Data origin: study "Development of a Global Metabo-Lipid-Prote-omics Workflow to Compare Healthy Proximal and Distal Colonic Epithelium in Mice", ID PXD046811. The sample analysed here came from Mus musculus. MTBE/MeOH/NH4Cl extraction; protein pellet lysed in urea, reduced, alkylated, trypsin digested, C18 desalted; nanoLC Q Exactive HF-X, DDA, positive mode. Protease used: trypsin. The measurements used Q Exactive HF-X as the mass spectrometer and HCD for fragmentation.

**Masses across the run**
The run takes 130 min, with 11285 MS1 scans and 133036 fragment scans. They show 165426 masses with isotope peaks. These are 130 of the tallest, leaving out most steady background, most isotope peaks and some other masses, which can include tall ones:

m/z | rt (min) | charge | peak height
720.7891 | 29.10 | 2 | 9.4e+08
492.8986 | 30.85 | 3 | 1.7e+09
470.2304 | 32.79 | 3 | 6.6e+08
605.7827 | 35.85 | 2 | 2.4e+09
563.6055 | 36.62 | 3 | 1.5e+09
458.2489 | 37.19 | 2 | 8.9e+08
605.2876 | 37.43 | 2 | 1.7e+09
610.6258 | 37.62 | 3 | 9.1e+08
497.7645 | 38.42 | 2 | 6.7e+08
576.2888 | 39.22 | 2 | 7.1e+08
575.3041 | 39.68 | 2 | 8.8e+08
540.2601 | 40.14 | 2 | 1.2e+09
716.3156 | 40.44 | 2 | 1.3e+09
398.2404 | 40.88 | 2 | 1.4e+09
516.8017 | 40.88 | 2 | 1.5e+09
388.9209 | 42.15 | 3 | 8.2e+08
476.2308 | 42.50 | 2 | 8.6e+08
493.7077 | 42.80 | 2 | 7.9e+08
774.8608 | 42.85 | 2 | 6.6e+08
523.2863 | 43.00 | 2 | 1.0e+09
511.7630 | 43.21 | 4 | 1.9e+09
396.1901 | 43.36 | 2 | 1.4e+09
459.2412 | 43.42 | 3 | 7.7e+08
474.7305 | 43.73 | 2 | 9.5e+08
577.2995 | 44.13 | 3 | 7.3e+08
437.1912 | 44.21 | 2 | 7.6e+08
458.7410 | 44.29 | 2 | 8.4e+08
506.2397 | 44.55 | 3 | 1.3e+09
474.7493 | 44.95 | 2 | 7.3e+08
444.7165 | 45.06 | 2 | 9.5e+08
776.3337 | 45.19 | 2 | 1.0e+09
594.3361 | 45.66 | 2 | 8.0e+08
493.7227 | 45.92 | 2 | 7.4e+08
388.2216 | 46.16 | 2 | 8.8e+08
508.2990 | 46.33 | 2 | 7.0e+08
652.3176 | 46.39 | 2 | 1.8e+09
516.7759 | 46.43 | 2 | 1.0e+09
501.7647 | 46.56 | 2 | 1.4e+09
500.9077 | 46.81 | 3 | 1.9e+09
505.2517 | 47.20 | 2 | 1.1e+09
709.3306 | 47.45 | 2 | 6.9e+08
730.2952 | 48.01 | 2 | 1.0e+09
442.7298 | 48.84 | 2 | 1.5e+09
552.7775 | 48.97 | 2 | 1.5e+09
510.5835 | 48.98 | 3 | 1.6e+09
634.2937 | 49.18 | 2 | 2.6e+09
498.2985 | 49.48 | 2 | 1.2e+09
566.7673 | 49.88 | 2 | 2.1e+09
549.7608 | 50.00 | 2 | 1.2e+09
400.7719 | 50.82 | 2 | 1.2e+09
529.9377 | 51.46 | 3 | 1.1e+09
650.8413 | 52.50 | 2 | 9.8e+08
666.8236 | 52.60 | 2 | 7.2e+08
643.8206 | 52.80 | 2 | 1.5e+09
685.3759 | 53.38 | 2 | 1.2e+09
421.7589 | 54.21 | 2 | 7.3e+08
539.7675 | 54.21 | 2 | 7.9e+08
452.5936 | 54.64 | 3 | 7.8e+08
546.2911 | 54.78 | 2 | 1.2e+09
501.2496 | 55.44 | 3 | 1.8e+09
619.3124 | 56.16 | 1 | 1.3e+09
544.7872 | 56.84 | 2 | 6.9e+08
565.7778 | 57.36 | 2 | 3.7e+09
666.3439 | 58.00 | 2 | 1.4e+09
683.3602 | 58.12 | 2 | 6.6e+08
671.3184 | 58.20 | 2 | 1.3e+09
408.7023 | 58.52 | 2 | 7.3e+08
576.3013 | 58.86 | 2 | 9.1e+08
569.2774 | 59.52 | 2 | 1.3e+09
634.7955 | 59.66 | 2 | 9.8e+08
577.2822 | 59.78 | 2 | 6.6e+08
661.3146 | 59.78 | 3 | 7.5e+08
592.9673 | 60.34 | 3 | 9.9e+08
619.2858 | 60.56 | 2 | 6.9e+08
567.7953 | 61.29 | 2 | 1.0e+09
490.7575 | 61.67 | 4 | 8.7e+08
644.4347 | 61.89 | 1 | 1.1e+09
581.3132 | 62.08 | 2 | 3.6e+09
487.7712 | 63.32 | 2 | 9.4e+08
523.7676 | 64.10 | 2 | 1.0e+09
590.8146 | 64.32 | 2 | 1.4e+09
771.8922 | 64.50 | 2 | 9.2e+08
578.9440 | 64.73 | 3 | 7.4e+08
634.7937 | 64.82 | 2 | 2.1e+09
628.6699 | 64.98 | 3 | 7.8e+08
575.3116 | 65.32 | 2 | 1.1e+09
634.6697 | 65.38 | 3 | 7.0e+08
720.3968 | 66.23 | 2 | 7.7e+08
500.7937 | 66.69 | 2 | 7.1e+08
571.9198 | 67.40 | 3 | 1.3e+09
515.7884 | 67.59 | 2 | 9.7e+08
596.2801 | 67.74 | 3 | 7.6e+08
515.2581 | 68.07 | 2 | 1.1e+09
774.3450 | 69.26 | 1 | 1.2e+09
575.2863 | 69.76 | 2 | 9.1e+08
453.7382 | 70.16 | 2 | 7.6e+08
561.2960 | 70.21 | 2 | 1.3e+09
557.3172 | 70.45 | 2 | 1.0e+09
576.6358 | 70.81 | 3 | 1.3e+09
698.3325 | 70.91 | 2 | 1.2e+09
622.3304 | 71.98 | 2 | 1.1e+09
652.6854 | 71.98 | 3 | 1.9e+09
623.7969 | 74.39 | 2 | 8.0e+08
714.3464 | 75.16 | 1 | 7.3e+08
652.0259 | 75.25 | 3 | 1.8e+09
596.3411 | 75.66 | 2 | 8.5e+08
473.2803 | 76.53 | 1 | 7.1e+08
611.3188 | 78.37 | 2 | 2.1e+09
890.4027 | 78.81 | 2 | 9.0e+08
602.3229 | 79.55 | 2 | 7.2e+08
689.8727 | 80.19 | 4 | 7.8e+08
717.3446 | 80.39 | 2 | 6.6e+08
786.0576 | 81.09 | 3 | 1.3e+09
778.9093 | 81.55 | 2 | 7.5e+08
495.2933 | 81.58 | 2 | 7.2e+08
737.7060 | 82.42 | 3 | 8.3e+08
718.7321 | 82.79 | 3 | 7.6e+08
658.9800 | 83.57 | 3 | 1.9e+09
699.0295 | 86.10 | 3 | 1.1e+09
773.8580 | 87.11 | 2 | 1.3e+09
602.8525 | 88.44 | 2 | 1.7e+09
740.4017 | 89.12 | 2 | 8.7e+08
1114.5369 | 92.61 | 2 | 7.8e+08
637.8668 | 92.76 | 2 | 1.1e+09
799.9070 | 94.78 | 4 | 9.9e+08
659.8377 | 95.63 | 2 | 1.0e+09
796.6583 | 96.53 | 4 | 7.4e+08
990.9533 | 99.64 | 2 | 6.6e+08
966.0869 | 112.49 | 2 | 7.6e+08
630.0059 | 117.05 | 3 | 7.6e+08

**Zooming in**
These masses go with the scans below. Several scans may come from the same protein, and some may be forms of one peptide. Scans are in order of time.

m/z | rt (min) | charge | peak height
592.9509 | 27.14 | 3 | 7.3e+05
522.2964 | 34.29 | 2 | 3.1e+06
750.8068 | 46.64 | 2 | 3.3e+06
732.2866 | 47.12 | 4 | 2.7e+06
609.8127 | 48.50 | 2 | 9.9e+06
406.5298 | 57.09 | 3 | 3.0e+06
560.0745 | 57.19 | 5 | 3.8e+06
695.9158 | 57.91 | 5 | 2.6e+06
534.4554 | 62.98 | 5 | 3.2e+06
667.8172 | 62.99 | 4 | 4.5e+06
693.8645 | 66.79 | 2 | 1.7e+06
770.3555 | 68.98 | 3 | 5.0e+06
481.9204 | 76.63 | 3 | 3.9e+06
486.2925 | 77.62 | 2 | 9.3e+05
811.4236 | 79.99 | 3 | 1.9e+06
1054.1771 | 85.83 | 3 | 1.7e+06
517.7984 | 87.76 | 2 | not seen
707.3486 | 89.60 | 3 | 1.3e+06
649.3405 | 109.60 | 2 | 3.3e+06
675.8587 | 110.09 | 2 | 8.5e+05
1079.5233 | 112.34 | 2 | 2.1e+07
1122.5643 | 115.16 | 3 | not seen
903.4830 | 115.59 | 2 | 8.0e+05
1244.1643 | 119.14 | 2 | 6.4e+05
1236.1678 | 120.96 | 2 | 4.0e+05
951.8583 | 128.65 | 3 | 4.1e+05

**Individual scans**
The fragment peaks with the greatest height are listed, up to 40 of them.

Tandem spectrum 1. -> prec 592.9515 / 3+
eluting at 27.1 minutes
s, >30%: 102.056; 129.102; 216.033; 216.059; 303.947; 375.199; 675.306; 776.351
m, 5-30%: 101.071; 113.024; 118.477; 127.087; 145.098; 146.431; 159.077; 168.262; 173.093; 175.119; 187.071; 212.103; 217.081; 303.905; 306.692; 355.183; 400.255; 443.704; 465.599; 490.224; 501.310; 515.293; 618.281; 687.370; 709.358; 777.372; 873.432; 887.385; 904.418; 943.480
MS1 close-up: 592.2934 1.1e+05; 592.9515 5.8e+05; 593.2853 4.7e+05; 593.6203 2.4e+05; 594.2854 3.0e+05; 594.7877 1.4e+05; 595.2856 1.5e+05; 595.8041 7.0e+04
Assignments: y1 +R 175.119 | y3 +AE 375.199 | y4 +D 490.224 | y5 +Q 618.281 | y6 +G 675.306 | y7 +T 776.351 | y8 +Q 904.418 | b2 +AT 173.093 | b4 +KV 400.255 | b5 +T 501.310 | b7 +AD 687.370 | b9 +GE 873.432 | y8-NH3 887.385 | y8-H2O++ 443.704 | a2 145.098 | TG internal 159.077 | AD internal 187.071 | Q immonium 101.071 | E immonium 102.056
Ranked matches:
1. ATKVTADGEQTGQDAER, probability 0.99
From: Laminin subunit alpha-2 (Lama2, Q60675)

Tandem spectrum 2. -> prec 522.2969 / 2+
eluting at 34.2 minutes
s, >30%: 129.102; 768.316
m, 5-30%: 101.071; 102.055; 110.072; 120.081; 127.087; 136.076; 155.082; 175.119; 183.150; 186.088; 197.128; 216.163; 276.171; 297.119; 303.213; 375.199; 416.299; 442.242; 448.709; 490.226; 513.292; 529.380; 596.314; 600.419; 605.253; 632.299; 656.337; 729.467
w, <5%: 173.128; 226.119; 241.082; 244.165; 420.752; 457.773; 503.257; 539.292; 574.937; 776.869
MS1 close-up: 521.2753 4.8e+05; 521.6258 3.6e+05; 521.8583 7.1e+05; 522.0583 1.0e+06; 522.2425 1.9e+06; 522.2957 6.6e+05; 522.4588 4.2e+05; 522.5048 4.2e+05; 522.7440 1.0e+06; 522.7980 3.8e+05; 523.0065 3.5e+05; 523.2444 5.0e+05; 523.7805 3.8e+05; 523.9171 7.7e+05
Assignments: y1 +R 175.119 | y2 +K 303.213 | y3 +L 416.299 | y4 +I 529.380 | y5 +A 600.419 | y6 +E 729.467 | y8++ +GQ 457.773 | y7-NH3++ 420.752 | b3-H2O 297.119 | a1 102.055 | p-H2O++ 513.292 | Q immonium 101.071
Ranked matches:
1. EGQEAILKR, probability 0.99
From: m7GpppX diphosphatase (Dcps, Q9DAR7)
Further peaks fit a co-eluting peptide: FKYDDAER/2 at m/z 522.24, with b2 276.171 | y3 375.199 | y4 490.226 | y5 605.253 | y6 768.316

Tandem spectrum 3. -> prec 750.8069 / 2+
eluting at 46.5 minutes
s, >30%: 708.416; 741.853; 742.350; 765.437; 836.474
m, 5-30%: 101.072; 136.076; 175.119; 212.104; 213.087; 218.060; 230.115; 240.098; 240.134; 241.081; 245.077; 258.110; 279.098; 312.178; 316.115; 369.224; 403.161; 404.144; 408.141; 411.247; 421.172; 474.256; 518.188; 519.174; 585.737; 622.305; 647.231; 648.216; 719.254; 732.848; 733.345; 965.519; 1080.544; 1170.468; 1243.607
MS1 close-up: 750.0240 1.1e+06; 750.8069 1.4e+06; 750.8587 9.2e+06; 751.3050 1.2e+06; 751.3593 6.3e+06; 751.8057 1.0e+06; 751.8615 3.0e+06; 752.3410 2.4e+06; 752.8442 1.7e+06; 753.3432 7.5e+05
Assignments: y10 1170.468 | y10++ 585.737 | b2 +GC[Carbamidomethyl] 218.060
Ranked matches:
1. GC[Carbamidomethyl]LPC[Carbamidomethyl]NC[Carbamidomethyl]NSFGSK, probability 0.60
From: Laminin subunit alpha-2 (Lama2, Q60675), if the peptide is right
Further peaks fit a co-eluting peptide: QEYDEAGPSIVHR/2 at m/z 750.86, with y1 175.119 | b2 258.110 | y2 312.178 | y3 411.247 | b3 421.172 | y6 708.416 | y7 765.437 | y8 836.474 | y9 965.519 | y10 1080.544 | y11 1243.607

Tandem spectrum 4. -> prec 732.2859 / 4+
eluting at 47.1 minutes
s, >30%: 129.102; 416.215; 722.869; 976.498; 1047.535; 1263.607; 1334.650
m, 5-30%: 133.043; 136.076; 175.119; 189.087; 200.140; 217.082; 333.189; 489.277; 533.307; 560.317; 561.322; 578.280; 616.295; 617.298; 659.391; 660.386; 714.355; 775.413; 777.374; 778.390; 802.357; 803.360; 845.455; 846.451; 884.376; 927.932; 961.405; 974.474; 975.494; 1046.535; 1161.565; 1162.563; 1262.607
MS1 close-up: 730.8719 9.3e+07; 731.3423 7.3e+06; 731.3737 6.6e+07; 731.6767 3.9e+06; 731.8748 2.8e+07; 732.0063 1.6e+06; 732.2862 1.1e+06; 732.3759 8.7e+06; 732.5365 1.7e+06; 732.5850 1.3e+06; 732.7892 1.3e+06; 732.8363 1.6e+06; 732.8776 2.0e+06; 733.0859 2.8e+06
Assignments: y1 +R 175.119 | y3 +AS 333.189 | y5 +TV 533.307 | y7 +DE 777.374 | b2 +SE 217.082 | a2 189.087 | C(cam) immonium 133.043 | Y immonium 136.076
Ranked matches:
1. SEC[Carbamidomethyl]EAC[Carbamidomethyl]NC[Carbamidomethyl]HGKAEEC[Carbamidomethyl]YYDETVASR with an M+1 precursor, probability 0.55
From: Laminin subunit alpha-2 (Lama2, Q60675), if the peptide is right

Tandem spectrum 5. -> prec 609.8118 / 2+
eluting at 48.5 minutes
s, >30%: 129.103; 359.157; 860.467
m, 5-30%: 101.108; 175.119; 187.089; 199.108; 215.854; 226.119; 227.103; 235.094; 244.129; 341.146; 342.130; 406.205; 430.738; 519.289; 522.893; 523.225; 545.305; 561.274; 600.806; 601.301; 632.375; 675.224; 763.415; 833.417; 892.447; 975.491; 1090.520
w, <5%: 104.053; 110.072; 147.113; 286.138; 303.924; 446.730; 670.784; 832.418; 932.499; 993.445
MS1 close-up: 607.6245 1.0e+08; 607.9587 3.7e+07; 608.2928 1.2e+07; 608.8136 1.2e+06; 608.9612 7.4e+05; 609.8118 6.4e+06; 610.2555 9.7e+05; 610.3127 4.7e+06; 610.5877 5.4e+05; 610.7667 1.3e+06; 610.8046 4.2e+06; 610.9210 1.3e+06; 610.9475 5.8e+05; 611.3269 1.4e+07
Assignments: y1 +R 175.119 | y4 +SSG 406.205 | y5 +L 519.289 | y6 +L 632.375 | y7 +M 763.415 | y8 +P 860.467 | y8++ 430.738 | y9 +D 975.491 | y10 +D 1090.520 | b2 +KD 244.129 | b3 +D 359.157 | b2-H2O 226.119 | b2-NH3 227.103 | b3-H2O 341.146 | b3-NH3 342.130 | a1 101.108 | p-H2O++ 600.806 | p-NH3++ 601.301 | M immonium 104.053
Ranked matches:
1. KDDPMLLSSGR, probability 0.99
From: Protein-L-isoaspartate(D-aspartate) O-methyltransferase (Pcmt1, P23506)

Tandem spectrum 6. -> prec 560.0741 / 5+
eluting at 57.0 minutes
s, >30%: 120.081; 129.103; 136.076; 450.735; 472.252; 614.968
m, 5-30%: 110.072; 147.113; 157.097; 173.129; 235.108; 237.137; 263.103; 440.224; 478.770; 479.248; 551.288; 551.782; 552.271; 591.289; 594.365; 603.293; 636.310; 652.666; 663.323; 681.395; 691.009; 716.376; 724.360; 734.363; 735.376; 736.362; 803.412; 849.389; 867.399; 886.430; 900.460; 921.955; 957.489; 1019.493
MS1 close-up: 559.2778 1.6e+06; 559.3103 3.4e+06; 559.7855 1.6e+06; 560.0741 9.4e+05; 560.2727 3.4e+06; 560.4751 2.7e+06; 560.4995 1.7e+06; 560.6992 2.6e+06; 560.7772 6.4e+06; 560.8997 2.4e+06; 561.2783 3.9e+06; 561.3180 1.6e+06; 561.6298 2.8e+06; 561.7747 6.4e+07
Assignments: y1 +K 147.113 | y15++ 886.430 | y15+++ 591.289 | y16++ +A 921.955 | y16+++ 614.968 | y17+++ +L 652.666 | y19+++ +TN 724.360 | b2 +FD 263.103 | y1-H2O 129.103 | a2 235.108 | H immonium 110.072 | F immonium 120.081 | Y immonium 136.076
Ranked matches:
1. FDYTVTNLAGGPKPHSHYDTEYRK, probability 0.90
From: Lysophosphatidic acid phosphatase type 6 (Acp6, Q8BP40)
Further peaks fit a co-eluting peptide: YGPSLMPGGNK/2 at m/z 560.78, with y5 472.252 | y6 603.293 | y7 716.376 | y8 803.412 | y9 900.460 | y10 957.489

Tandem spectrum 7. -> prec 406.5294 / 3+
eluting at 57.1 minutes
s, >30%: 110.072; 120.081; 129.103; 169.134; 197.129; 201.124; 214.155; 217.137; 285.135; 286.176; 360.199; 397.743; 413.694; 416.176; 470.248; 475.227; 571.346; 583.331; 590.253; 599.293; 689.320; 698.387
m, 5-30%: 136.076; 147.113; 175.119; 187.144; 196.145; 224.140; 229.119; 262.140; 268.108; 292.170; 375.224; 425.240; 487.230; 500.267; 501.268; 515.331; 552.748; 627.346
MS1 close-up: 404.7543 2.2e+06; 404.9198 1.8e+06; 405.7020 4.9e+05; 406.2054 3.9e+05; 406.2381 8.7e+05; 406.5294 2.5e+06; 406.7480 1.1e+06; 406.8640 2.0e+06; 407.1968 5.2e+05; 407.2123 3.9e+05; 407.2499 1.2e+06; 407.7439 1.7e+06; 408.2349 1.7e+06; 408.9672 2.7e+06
Assignments: y1 +R 175.119 | y4 +GAG 360.199 | y5 +N[Deamidated] 475.227 | y6 +D 590.253 | y7 +V 689.320 | y8++ +H 413.694 | y9++ +F 487.230 | y10++ +M 552.748 | a2 217.137 | MFH internal 416.176 | H immonium 110.072 | F immonium 120.081
Ranked matches:
1. LMFHVDN[Deamidated]GAGR, probability 0.99
From: Laminin subunit alpha-2 (Lama2, Q60675)

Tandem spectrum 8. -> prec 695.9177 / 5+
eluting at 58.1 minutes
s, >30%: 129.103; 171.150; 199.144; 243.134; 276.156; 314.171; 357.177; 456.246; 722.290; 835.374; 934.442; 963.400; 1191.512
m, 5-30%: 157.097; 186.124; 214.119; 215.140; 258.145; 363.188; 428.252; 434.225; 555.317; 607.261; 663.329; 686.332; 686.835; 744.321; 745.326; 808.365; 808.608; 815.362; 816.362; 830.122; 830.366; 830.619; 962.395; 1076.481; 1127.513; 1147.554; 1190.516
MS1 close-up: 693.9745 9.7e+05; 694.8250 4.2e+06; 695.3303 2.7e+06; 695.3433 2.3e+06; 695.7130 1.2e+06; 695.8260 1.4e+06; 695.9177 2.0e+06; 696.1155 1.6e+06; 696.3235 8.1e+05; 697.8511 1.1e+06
Assignments: y2 +EK 276.156 | b2 +GV 157.097 | b16++ 963.400 | y2-H2O 258.145 | y9-NH3 1076.481 | a2 129.103
Ranked matches:
1. GVSPNYPRPC[Carbamidomethyl]QPC[Carbamidomethyl]HC[Carbamidomethyl]DPTGSLSEVC[Carbamidomethyl]VKDEK with an M+2 precursor, probability 0.60
From: Laminin subunit alpha-2 (Lama2, Q60675), if the peptide is right

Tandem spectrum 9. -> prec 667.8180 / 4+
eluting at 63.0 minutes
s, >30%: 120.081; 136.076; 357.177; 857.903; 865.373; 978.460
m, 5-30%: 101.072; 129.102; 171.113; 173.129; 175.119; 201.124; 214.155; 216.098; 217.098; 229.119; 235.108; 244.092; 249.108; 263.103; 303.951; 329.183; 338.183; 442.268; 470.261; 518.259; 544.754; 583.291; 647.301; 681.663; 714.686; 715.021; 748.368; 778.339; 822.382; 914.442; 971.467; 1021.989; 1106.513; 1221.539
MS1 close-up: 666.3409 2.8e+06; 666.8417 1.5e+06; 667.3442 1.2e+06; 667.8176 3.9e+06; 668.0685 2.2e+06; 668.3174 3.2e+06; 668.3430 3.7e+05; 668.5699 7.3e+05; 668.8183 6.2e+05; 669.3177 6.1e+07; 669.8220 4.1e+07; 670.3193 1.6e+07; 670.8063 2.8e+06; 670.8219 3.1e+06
Against scan 6, the neutral mass is about 128.09 Da lighter. The peaks in common include that scan's b2. Shifted by that mass, divided by the ion's charge: scan 6's y15++ to 822.382 (y14++ here), y16++ to 857.903 (y15++ here), y19+++ to 681.663 (y18+++ here).
Assignments: y1 +R 175.119 | y2 +Y 338.183 | y14++ 822.382 | y15++ +A 857.903 | y16++ +L 914.442 | y17++ +N 971.467 | y18++ +T 1021.989 | y18+++ 681.663 | y19+++ +V 714.686 | y20+++ +T 748.368 | b2 +FD 263.103 | a2 235.108 | TNL internal 329.183 | F immonium 120.081 | Y immonium 136.076 | y19+++ isotope 715.021
Ranked matches:
1. FDYTVTNLAGGPKPHSHYDTEYR, probability 0.90
From: Lysophosphatidic acid phosphatase type 6 (Acp6, Q8BP40)
Further peaks fit a co-eluting peptide: IDQISMEEVDR/2 at m/z 667.82, with b2 229.119 | b3 357.177 | b4 470.261 | y4 518.259 | y5 647.301 | y6 778.339 | y7 865.373 | y8 978.460 | y9 1106.513 | y10 1221.539

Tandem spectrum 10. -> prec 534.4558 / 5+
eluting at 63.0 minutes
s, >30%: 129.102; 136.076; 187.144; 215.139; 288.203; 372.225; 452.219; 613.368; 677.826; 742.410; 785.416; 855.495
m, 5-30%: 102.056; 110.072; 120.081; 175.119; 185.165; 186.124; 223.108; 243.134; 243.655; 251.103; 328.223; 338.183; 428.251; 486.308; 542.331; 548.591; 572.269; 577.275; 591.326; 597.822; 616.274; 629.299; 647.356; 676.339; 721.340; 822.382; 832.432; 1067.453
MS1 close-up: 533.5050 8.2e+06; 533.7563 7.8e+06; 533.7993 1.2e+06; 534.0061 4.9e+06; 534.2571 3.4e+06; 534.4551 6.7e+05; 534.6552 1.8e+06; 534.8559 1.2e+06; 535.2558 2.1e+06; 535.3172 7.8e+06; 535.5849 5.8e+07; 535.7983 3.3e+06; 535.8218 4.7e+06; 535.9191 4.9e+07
The same neutral mass as scan 9, in a different charge state and at about the same time. Recurring here: scan 9's y1, y2 and y14++.
Assignments: y1 +R 175.119 | y2 +Y 338.183 | y14++ 822.382 | y14+++ 548.591 | y15+++ +A 572.269 | E immonium 102.056 | H immonium 110.072 | F immonium 120.081 | Y immonium 136.076
Ranked matches:
1. FDYTVTNLAGGPKPHSHYDTEYR, probability 0.60
From: Lysophosphatidic acid phosphatase type 6 (Acp6, Q8BP40), if the peptide is right

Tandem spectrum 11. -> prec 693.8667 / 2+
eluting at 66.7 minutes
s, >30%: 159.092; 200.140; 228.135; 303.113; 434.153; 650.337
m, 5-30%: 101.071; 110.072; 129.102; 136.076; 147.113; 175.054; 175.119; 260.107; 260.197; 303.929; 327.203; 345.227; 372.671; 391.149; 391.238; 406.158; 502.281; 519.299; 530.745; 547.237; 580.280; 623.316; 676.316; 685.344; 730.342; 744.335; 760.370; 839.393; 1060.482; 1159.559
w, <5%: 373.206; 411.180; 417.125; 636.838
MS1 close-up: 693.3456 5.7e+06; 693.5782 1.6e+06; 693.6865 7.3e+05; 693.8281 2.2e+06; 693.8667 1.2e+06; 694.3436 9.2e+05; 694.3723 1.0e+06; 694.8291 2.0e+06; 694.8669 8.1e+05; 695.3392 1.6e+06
Assignments: y1 +R 175.119 | y10++ 636.838 | b2 +NL 228.135 | a2 200.140 | p-NH3++ 685.344 | Q immonium 101.071
Ranked matches:
1. NLEELQKEIDR, probability 0.90
From: Laminin subunit alpha-2 (Lama2, Q60675)

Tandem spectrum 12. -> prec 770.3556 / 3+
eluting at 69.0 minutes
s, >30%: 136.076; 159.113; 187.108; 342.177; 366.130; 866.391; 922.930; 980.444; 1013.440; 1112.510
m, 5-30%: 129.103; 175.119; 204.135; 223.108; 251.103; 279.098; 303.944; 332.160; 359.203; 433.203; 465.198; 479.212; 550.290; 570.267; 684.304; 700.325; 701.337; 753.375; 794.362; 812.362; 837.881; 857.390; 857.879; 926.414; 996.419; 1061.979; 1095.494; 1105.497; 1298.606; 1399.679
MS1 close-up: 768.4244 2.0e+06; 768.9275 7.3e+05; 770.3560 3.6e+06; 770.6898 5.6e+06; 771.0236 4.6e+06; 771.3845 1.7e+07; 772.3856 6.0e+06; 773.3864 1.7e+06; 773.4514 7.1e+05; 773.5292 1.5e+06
Assignments: y2 +GK 204.135 | y4 +ND 433.203 | y5 +H 570.267 | y6 +N 684.304 | y7 +Q 812.362 | y8 +N 926.414 | y9 +S 1013.440 | y10 +V 1112.510 | y12 +SV 1298.606 | y13++ +T 700.325 | y15++ +GM 794.362 | y16++ +S 837.881 | y17++ +G 866.391 | y18++ +L 922.930 | y19++ +D 980.444 | y20++ +Y 1061.979 | y21++ +S 1105.497 | b2 +VS 187.108 | b4 +YD 465.198 | y1-H2O 129.103 | y9-NH3 996.419 | y10-NH3 1095.494 | y17-H2O++ 857.390 | y17-NH3++ 857.879 | b3-H2O 332.160 | a2 159.113 | SY-CO internal 223.108 | SY internal 251.103 | YD internal 279.098 | SYD internal 366.130 | SYDL internal 479.212 | Y immonium 136.076
Ranked matches:
1. VSYDLGSGMTSVVSNQNHNDGK, probability 0.99
From: Laminin subunit alpha-2 (Lama2, Q60675)

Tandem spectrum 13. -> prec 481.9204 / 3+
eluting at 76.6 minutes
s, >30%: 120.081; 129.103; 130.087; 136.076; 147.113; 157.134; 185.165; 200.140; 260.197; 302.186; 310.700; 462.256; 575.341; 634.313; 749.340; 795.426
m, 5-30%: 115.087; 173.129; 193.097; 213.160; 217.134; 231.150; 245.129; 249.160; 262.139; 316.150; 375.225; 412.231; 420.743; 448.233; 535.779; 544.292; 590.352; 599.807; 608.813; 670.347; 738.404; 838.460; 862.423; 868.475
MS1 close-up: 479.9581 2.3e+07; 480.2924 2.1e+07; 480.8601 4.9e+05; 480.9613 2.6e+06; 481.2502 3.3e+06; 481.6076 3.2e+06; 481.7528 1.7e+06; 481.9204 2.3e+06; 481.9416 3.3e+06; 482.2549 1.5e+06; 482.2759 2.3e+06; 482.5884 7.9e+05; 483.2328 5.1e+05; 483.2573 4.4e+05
Assignments: y1 +K 147.113 | y2 +D 262.139 | y3 +I 375.225 | y9++ 544.292 | y10++ +E 608.813 | y1-H2O 129.103 | y1-NH3 130.087 | y9-NH3++ 535.779 | y10-H2O++ 599.807 | a2 200.140
Ranked matches:
1. NLEQEADRLIDK, probability 0.90
From: Laminin subunit alpha-2 (Lama2, Q60675)
Further peaks fit a co-eluting peptide: KKFPFGYISDLK/3 at m/z 481.61, with y2 260.197 | y4 462.256 | y5 575.341 | y6 738.404 | y7 795.426 | b7 868.475

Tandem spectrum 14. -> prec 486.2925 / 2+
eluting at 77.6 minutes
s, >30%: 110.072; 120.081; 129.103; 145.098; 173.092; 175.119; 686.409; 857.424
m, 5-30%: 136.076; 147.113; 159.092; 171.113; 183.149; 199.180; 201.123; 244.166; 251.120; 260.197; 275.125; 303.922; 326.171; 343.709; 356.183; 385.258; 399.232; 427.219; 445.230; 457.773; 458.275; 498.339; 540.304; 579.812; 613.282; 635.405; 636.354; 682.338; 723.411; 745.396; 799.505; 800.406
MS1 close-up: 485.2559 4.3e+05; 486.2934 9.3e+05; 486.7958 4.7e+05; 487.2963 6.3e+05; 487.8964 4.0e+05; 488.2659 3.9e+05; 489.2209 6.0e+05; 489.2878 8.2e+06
Assignments: y1 +K 147.113 | y2 +L 260.197 | y6 686.409 | y6++ 343.709 | b2 +TA 173.092 | y1-H2O 129.103 | a2 145.098 | PSLE internal 427.219 | PSLEL internal 540.304
Ranked matches:
1. TALPSLELK, probability 0.99
From: ATP synthase subunit s, mitochondrial (Dmac2l, Q9CRA7)
Further peaks fit a co-eluting peptide: LRDPLQVHLPLR/3 at m/z 486.30, with y1 175.119 | y3 385.258 | y4 498.339 | y5 635.405 | b6 723.411

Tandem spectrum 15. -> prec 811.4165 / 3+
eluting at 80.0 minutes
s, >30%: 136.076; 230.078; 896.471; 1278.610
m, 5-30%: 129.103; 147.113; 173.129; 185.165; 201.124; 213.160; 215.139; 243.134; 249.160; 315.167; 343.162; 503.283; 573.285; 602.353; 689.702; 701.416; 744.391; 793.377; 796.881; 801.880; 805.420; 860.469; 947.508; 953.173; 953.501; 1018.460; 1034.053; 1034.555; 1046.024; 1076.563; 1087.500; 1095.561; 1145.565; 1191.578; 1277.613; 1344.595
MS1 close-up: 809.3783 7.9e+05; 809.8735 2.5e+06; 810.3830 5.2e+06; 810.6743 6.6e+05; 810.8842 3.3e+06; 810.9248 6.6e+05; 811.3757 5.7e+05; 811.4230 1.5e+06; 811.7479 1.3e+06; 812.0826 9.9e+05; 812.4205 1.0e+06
Assignments: y8 860.469 | y19++ 1046.024 | y20++ +V 1095.561 | b2 +EL 243.134 | a2 215.139 | p-H2O+++ 805.420
Ranked matches:
1. ELVDDSITNVKKDDPMLLSSGR, probability 0.60
From: Protein-L-isoaspartate(D-aspartate) O-methyltransferase (Pcmt1, P23506), if the peptide is right

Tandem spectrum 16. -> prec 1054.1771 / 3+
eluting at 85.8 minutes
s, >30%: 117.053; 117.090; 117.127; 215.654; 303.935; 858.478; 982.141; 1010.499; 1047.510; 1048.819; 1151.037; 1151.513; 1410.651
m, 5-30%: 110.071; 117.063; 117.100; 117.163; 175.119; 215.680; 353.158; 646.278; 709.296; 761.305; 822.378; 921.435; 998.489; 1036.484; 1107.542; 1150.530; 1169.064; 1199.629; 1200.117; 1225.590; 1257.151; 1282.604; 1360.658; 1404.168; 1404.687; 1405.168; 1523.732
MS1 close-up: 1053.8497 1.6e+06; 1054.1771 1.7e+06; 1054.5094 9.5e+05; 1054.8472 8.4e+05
Assignments: y24++ 1282.604 | y26++ +GV 1360.658 | y27++ +S 1404.168 | y28+++ +H 982.141 | b3 +SQH 353.158 | b28-H2O++ 1405.168 | H immonium 110.071
Ranked matches:
1. SQHSGVDIC[Carbamidomethyl]INNAGMARPDTLLSGSTSGWK with an M+1 precursor, probability 0.55
From: Dehydrogenase/reductase SDR family member 11 (Dhrs11, Q3U0B3), if the peptide is right

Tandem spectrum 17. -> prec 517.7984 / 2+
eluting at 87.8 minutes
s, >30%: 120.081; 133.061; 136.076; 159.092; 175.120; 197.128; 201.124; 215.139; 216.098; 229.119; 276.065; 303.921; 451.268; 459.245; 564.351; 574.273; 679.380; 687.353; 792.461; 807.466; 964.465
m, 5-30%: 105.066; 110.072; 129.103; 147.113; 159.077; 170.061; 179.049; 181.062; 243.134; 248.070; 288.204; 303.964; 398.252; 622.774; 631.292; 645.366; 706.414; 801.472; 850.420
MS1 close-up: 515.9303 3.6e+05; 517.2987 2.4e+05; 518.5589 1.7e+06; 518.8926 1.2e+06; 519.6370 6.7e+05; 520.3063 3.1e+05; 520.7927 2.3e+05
Assignments: y1 +R 175.120 | y2 +I 288.204 | y3 +Y 451.268 | y4 +L 564.351 | y6 +EV 792.461 | b2 +EI 243.134 | a2 215.139 | Y immonium 136.076
Ranked matches:
1. EIEVLYIR, probability 0.85
From: Fibroblast growth factor receptor 2 (Fgfr2, P21803)

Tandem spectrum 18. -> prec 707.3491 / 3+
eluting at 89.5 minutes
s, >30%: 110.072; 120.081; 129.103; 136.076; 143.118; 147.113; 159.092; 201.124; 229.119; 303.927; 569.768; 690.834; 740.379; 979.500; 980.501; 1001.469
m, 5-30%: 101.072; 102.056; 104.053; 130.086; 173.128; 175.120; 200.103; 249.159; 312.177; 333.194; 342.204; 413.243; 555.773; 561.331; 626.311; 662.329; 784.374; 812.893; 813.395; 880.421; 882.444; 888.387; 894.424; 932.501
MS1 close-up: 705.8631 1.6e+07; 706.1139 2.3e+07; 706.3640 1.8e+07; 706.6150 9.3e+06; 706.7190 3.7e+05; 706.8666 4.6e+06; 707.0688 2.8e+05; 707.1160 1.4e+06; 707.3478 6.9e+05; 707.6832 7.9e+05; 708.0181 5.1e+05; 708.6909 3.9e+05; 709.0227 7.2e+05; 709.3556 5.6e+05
Assignments: y1 +K 147.113 | y2 +W 333.194 | y5 +PFY 740.379 | b7 888.387 | b8 +L 1001.469 | b9++ +H 569.768 | b10++ +L 626.311 | b11++ +E 690.834 | b13++ +PF 812.893 | b14++ +Y 894.424 | y1-H2O 129.103 | y1-NH3 130.086 | EV-CO internal 201.124 | EV internal 229.119 | Q immonium 101.072 | E immonium 102.056 | M immonium 104.053 | H immonium 110.072 | F immonium 120.081 | Y immonium 136.076 | W immonium 159.092 | b13++ isotope 813.395
Ranked matches:
1. MDEVRQELHLEPFYWK, probability 0.99
From: Laminin subunit alpha-2 (Lama2, Q60675)

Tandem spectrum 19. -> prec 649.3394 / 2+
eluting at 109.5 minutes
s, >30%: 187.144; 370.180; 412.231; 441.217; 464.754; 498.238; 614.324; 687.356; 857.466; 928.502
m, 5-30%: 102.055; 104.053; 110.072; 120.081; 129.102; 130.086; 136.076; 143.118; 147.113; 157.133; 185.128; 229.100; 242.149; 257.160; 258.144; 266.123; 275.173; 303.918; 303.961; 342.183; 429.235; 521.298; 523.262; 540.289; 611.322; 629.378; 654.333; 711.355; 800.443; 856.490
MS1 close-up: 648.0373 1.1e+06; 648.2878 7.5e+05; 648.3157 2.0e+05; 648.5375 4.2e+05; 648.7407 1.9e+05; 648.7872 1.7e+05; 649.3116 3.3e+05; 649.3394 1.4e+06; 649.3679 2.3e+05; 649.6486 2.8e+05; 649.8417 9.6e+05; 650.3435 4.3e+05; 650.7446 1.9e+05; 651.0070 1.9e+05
Assignments: y1 +K 147.113 | y2 +Q 275.173 | y3 +H 412.231 | y4 +Q 540.289 | y5 +F 687.356 | y6 +L 800.443 | y7 +G 857.466 | y7++ 429.235 | y8 +A 928.502 | y8++ 464.754 | y9++ +L 521.298 | b3 +C[Pyro-carbamidomethyl]LL 370.180 | b4 +A 441.217 | b5 +G 498.238 | b6 +L 611.322 | y1-H2O 129.102 | y1-NH3 130.086 | y2-H2O 257.160 | y2-NH3 258.144 | y4-NH3 523.262 | a2 229.100 | a3 342.183 | LA-CO internal 157.133 | LA internal 185.128 | LAG internal 242.149 | QH internal 266.123 | H immonium 110.072 | F immonium 120.081
Ranked matches:
1. C[Pyro-carbamidomethyl]LLAGLFQHQK, probability 0.75
From: Lysophosphatidic acid phosphatase type 6 (Acp6, Q8BP40), if the peptide is right

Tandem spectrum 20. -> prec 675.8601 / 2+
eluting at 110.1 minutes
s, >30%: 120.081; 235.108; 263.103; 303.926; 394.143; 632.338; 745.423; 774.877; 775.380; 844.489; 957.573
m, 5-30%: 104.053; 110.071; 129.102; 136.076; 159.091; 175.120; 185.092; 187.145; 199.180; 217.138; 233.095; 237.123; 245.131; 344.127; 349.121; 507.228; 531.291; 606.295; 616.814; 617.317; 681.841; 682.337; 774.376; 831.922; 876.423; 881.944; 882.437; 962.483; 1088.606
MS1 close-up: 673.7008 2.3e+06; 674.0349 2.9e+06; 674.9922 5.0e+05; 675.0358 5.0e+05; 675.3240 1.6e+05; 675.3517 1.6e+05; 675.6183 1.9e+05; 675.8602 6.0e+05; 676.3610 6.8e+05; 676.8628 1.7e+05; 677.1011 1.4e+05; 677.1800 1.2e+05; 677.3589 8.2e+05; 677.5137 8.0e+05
Assignments: y1 +R 175.120 | y4 +NLE 531.291 | y5 +T 632.338 | y6 +L 745.423 | y7 +V 844.489 | y8 +I 957.573 | y9 +M 1088.606 | b2 +DF 263.103 | b3 +M 394.143 | b4 +I 507.228 | b5 +V 606.295 | a2 235.108 | MI-CO internal 217.138 | MI internal 245.131 | M immonium 104.053 | F immonium 120.081
Ranked matches:
1. DFMIVLTNLER, probability 0.99
From: Laminin subunit alpha-2 (Lama2, Q60675)

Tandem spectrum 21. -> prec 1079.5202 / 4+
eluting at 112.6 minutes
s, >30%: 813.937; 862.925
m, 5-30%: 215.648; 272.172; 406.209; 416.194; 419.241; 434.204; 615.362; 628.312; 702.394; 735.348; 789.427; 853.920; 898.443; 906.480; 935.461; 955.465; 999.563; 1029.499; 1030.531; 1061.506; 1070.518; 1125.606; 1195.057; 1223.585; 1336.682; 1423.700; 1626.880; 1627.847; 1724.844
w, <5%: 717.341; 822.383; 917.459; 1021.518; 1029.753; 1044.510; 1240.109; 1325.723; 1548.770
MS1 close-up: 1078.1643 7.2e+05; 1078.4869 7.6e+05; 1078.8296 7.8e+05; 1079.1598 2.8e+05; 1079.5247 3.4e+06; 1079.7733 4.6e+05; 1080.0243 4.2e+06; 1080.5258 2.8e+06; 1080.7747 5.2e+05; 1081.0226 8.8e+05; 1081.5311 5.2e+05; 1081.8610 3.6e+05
Assignments: y9 1044.510
Ranked matches:
1. SNPYMDSPQSIGFQATISAPHMHAYALELLFDQLHEGAK, probability 0.60
From: Protein-L-isoaspartate(D-aspartate) O-methyltransferase (Pcmt1, P23506), if the peptide is right

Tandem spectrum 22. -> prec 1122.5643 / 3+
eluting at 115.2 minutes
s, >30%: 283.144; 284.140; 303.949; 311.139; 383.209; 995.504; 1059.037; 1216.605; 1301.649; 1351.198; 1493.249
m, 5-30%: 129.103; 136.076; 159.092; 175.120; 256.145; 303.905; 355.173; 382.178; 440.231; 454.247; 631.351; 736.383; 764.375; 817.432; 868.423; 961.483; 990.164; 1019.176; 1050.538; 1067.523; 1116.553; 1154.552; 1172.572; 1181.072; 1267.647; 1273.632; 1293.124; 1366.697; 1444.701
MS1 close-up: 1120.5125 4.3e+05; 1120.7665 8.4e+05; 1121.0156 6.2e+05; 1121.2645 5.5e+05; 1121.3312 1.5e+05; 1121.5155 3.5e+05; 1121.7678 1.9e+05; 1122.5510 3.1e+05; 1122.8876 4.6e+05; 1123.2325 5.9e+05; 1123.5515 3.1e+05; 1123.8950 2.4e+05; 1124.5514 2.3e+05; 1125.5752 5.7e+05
Assignments: y1 +R 175.120 | y5 631.351 | y6 +W 817.432 | y8 +SY 1067.523 | y9 +S 1154.552 | y10 +L 1267.647 | y11 +V 1366.697 | y19++ 1059.037 | y20++ +D 1116.553 | y21++ +E 1181.072 | y22++ +A 1216.605 | y24++ +GI 1301.649 | y25++ +V 1351.198 | y27+++ +PW 995.504 | y28+++ +A 1019.176 | b2 +YF 311.139 | b3 +A 382.178 | b6 +PWV 764.375 | y19-NH3++ 1050.538 | y21-NH3++ 1172.572 | y24-NH3++ 1293.124 | a2 283.144 | a6 736.383 | PW-CO internal 256.145 | PW internal 284.140 | APW internal 355.173 | PWV internal 383.209 | PWVG internal 440.231 | APWV internal 454.247 | Y immonium 136.076 | W immonium 159.092
Ranked matches:
1. YFAPWVGIAEDPVTGSAHTVLSSYWSQQLR, probability 0.99
From: Phenazine biosynthesis-like domain-containing protein 1 (Pbld1, Q9DCG6)

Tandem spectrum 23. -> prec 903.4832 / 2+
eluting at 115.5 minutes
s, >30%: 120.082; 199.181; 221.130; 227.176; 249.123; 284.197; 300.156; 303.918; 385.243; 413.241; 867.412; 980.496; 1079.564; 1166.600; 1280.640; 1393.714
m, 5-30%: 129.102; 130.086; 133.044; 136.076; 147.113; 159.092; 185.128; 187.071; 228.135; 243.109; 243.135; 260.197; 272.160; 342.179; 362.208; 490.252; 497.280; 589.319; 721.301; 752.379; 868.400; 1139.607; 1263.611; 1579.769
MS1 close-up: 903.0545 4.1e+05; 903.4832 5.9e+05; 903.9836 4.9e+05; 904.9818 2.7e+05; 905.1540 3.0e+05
Assignments: y1 +K 147.113 | y2 +I 260.197 | y4 +DD 490.252 | y5 +V 589.319 | y6 +Y 752.379 | y7 +D 867.412 | y8 +I 980.496 | y9 +V 1079.564 | y10 +S 1166.600 | y11 +N 1280.640 | y12 +I 1393.714 | b2 +LL 227.176 | b3 +G 284.197 | b4 +E 413.241 | y1-H2O 129.102 | y1-NH3 130.086 | y11-NH3 1263.611 | a2 199.181 | a4 385.243 | GE internal 187.071 | IN internal 228.135 | EI internal 243.135 | LGE internal 300.156 | Y immonium 136.076
Ranked matches:
1. LLGEINSVIDYVDDIK, probability 0.99
From: Laminin subunit alpha-2 (Lama2, Q60675)

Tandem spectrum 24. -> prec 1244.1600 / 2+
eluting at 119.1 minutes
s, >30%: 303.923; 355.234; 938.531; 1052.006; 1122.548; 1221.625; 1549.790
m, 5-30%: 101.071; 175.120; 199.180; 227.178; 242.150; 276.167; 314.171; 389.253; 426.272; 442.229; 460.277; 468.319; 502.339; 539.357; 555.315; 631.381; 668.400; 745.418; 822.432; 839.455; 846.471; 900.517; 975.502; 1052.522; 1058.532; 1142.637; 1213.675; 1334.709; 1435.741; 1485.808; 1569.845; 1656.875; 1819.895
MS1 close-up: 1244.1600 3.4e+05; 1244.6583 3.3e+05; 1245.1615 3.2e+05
Assignments: y1 +R 175.120 | y2 +T 276.167 | y3 +L 389.253 | y4 +L 502.339 | y5 +E 631.381 | y6 +N 745.418 | y7 +T 846.471 | y8 +E 975.502 | y9 +M[Oxidation] 1122.548 | y10 +V 1221.625 | y11 +L 1334.709 | y12 +T 1435.741 | y13 +N 1549.790 | y16 +GNV 1819.895 | b2 +LI 227.178 | b3 +Q 355.234 | b4 +L 468.319 | b5 +A 539.357 | b6 +E 668.400 | b8 +GN 839.455 | b9 +V 938.531 | y19-NH3++ 1058.532 | b8-NH3 822.432 | a2 199.180 | IQ internal 242.150 | LAE internal 314.171 | IQLA internal 426.272 | QLAE internal 442.229 | Q immonium 101.071
Ranked matches:
1. LIQLAEGNVNTLVM[Oxidation]ETNELLTR, probability 0.99
From: Laminin subunit alpha-2 (Lama2, Q60675)

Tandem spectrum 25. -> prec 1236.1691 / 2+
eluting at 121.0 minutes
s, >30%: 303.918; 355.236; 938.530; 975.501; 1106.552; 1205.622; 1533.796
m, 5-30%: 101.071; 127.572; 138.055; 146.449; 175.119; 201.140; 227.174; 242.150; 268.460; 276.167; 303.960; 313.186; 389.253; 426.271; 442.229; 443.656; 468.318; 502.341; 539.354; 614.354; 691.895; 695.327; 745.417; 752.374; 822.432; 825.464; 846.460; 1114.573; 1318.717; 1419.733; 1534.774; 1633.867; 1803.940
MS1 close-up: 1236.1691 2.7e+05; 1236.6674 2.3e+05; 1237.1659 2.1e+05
Compared with scan 24, the neutral mass is about 15.98 Da lighter. The peaks in common include scan 24's b9, y1, y2, y3, y4, y6, y7 and y8. Moved by the same mass: scan 24's y9 to 1106.552, y10 to 1205.622, y11 to 1318.717, y12 to 1419.733, y13 to 1533.796.
Assignments: y1 +R 175.119 | y2 +T 276.167 | y3 +L 389.253 | y4 +L 502.341 | y6 +NE 745.417 | y7 +T 846.460 | y8 +E 975.501 | y9 +M 1106.552 | y10 +V 1205.622 | y11 +L 1318.717 | y12 +T 1419.733 | y13 +N 1533.796 | y16 +GNV 1803.940 | b2 +LI 227.174 | b3 +Q 355.236 | b4 +L 468.318 | b5 +A 539.354 | b9 938.530 | y5-NH3 614.354 | y20-NH3++ 1114.573 | b8-NH3 822.432 | IQ internal 242.150 | QLA internal 313.186 | IQLA internal 426.271 | QLAE internal 442.229 | Q immonium 101.071
Ranked matches:
1. LIQLAEGNVNTLVMETNELLTR, probability 0.99
From: Laminin subunit alpha-2 (Lama2, Q60675)

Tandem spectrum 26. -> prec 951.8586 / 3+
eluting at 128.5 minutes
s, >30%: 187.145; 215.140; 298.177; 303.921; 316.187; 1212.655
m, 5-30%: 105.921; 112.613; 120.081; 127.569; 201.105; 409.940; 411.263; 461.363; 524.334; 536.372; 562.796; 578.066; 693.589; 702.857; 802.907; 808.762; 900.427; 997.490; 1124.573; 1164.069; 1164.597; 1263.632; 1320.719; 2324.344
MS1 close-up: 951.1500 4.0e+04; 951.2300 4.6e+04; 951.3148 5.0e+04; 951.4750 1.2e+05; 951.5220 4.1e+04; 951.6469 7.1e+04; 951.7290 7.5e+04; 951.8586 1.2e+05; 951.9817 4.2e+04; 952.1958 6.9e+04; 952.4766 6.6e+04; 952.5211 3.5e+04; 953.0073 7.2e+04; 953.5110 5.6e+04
Assignments: y20++ 1212.655 | b2 +TI 215.140 | b3 +T 316.187 | b3-H2O 298.177 | b4-H2O 411.263 | a2 187.145
Ranked matches:
1. TITLPYLESQSLSIQWVYNILDKK with an M+1 precursor, probability 0.60
From: m7GpppX diphosphatase (Dcps, Q9DAR7), if the peptide is right

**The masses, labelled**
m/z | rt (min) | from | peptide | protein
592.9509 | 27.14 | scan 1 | ATKVTADGEQTGQDAER | Lama2
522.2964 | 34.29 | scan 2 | EGQEAILKR | Dcps
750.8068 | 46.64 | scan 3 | GC[Carbamidomethyl]LPC[Carbamidomethyl]NC[Carbamidomethyl]NSFGSK (uncertain) | Lama2, if the peptide is right
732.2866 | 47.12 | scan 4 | SEC[Carbamidomethyl]EAC[Carbamidomethyl]NC[Carbamidomethyl]HGKAEEC[Carbamidomethyl]YYDETVASR with an M+1 precursor (uncertain) | Lama2, if the peptide is right
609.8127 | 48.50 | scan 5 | KDDPMLLSSGR | Pcmt1
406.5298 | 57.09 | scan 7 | LMFHVDN[Deamidated]GAGR | Lama2
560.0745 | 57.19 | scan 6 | FDYTVTNLAGGPKPHSHYDTEYRK | Acp6
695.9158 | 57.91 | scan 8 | GVSPNYPRPC[Carbamidomethyl]QPC[Carbamidomethyl]HC[Carbamidomethyl]DPTGSLSEVC[Carbamidomethyl]VKDEK with an M+2 precursor (uncertain) | Lama2, if the peptide is right
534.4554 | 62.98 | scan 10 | FDYTVTNLAGGPKPHSHYDTEYR (uncertain) | Acp6, if the peptide is right
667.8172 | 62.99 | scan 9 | FDYTVTNLAGGPKPHSHYDTEYR | Acp6
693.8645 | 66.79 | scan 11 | NLEELQKEIDR | Lama2
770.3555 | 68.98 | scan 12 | VSYDLGSGMTSVVSNQNHNDGK | Lama2
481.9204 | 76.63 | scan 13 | NLEQEADRLIDK | Lama2
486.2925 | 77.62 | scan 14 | TALPSLELK | Dmac2l
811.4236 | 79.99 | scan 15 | ELVDDSITNVKKDDPMLLSSGR (uncertain) | Pcmt1, if the peptide is right
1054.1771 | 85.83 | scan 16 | SQHSGVDIC[Carbamidomethyl]INNAGMARPDTLLSGSTSGWK with an M+1 precursor (uncertain) | Dhrs11, if the peptide is right
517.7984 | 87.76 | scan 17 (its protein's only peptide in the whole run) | EIEVLYIR | Fgfr2 (rests on one peptide)
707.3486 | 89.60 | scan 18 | MDEVRQELHLEPFYWK | Lama2
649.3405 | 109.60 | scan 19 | C[Pyro-carbamidomethyl]LLAGLFQHQK (uncertain) | Acp6, if the peptide is right
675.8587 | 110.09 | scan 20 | DFMIVLTNLER | Lama2
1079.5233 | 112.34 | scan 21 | SNPYMDSPQSIGFQATISAPHMHAYALELLFDQLHEGAK (uncertain) | Pcmt1, if the peptide is right
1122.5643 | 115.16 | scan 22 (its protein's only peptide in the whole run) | YFAPWVGIAEDPVTGSAHTVLSSYWSQQLR | Pbld1 (rests on one peptide)
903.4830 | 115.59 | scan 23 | LLGEINSVIDYVDDIK | Lama2
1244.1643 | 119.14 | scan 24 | LIQLAEGNVNTLVM[Oxidation]ETNELLTR | Lama2
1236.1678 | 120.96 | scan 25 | LIQLAEGNVNTLVMETNELLTR | Lama2
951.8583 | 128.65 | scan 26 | TITLPYLESQSLSIQWVYNILDKK with an M+1 precursor (uncertain) | Dcps, if the peptide is right

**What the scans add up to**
- Scans 1, 7, 11, 12, 13, 18, 20, 23, 24 and 25: 9 peptides of Laminin subunit alpha-2 (Lama2, Q60675). These scans cover residues 669-679, 1217-1232, 1628-1666, 1709-1719, 1841-1856, 2097-2108, 2396-2417 and 2993-3003 of its 3118 residues. Scans 3, 4 and 8 may belong here too.
- Scans 6 and 9: 2 peptides of Lysophosphatidic acid phosphatase type 6 (Acp6, Q8BP40). These scans cover residues 82-105 of its 418 residues. Scans 10 and 19 may belong here too.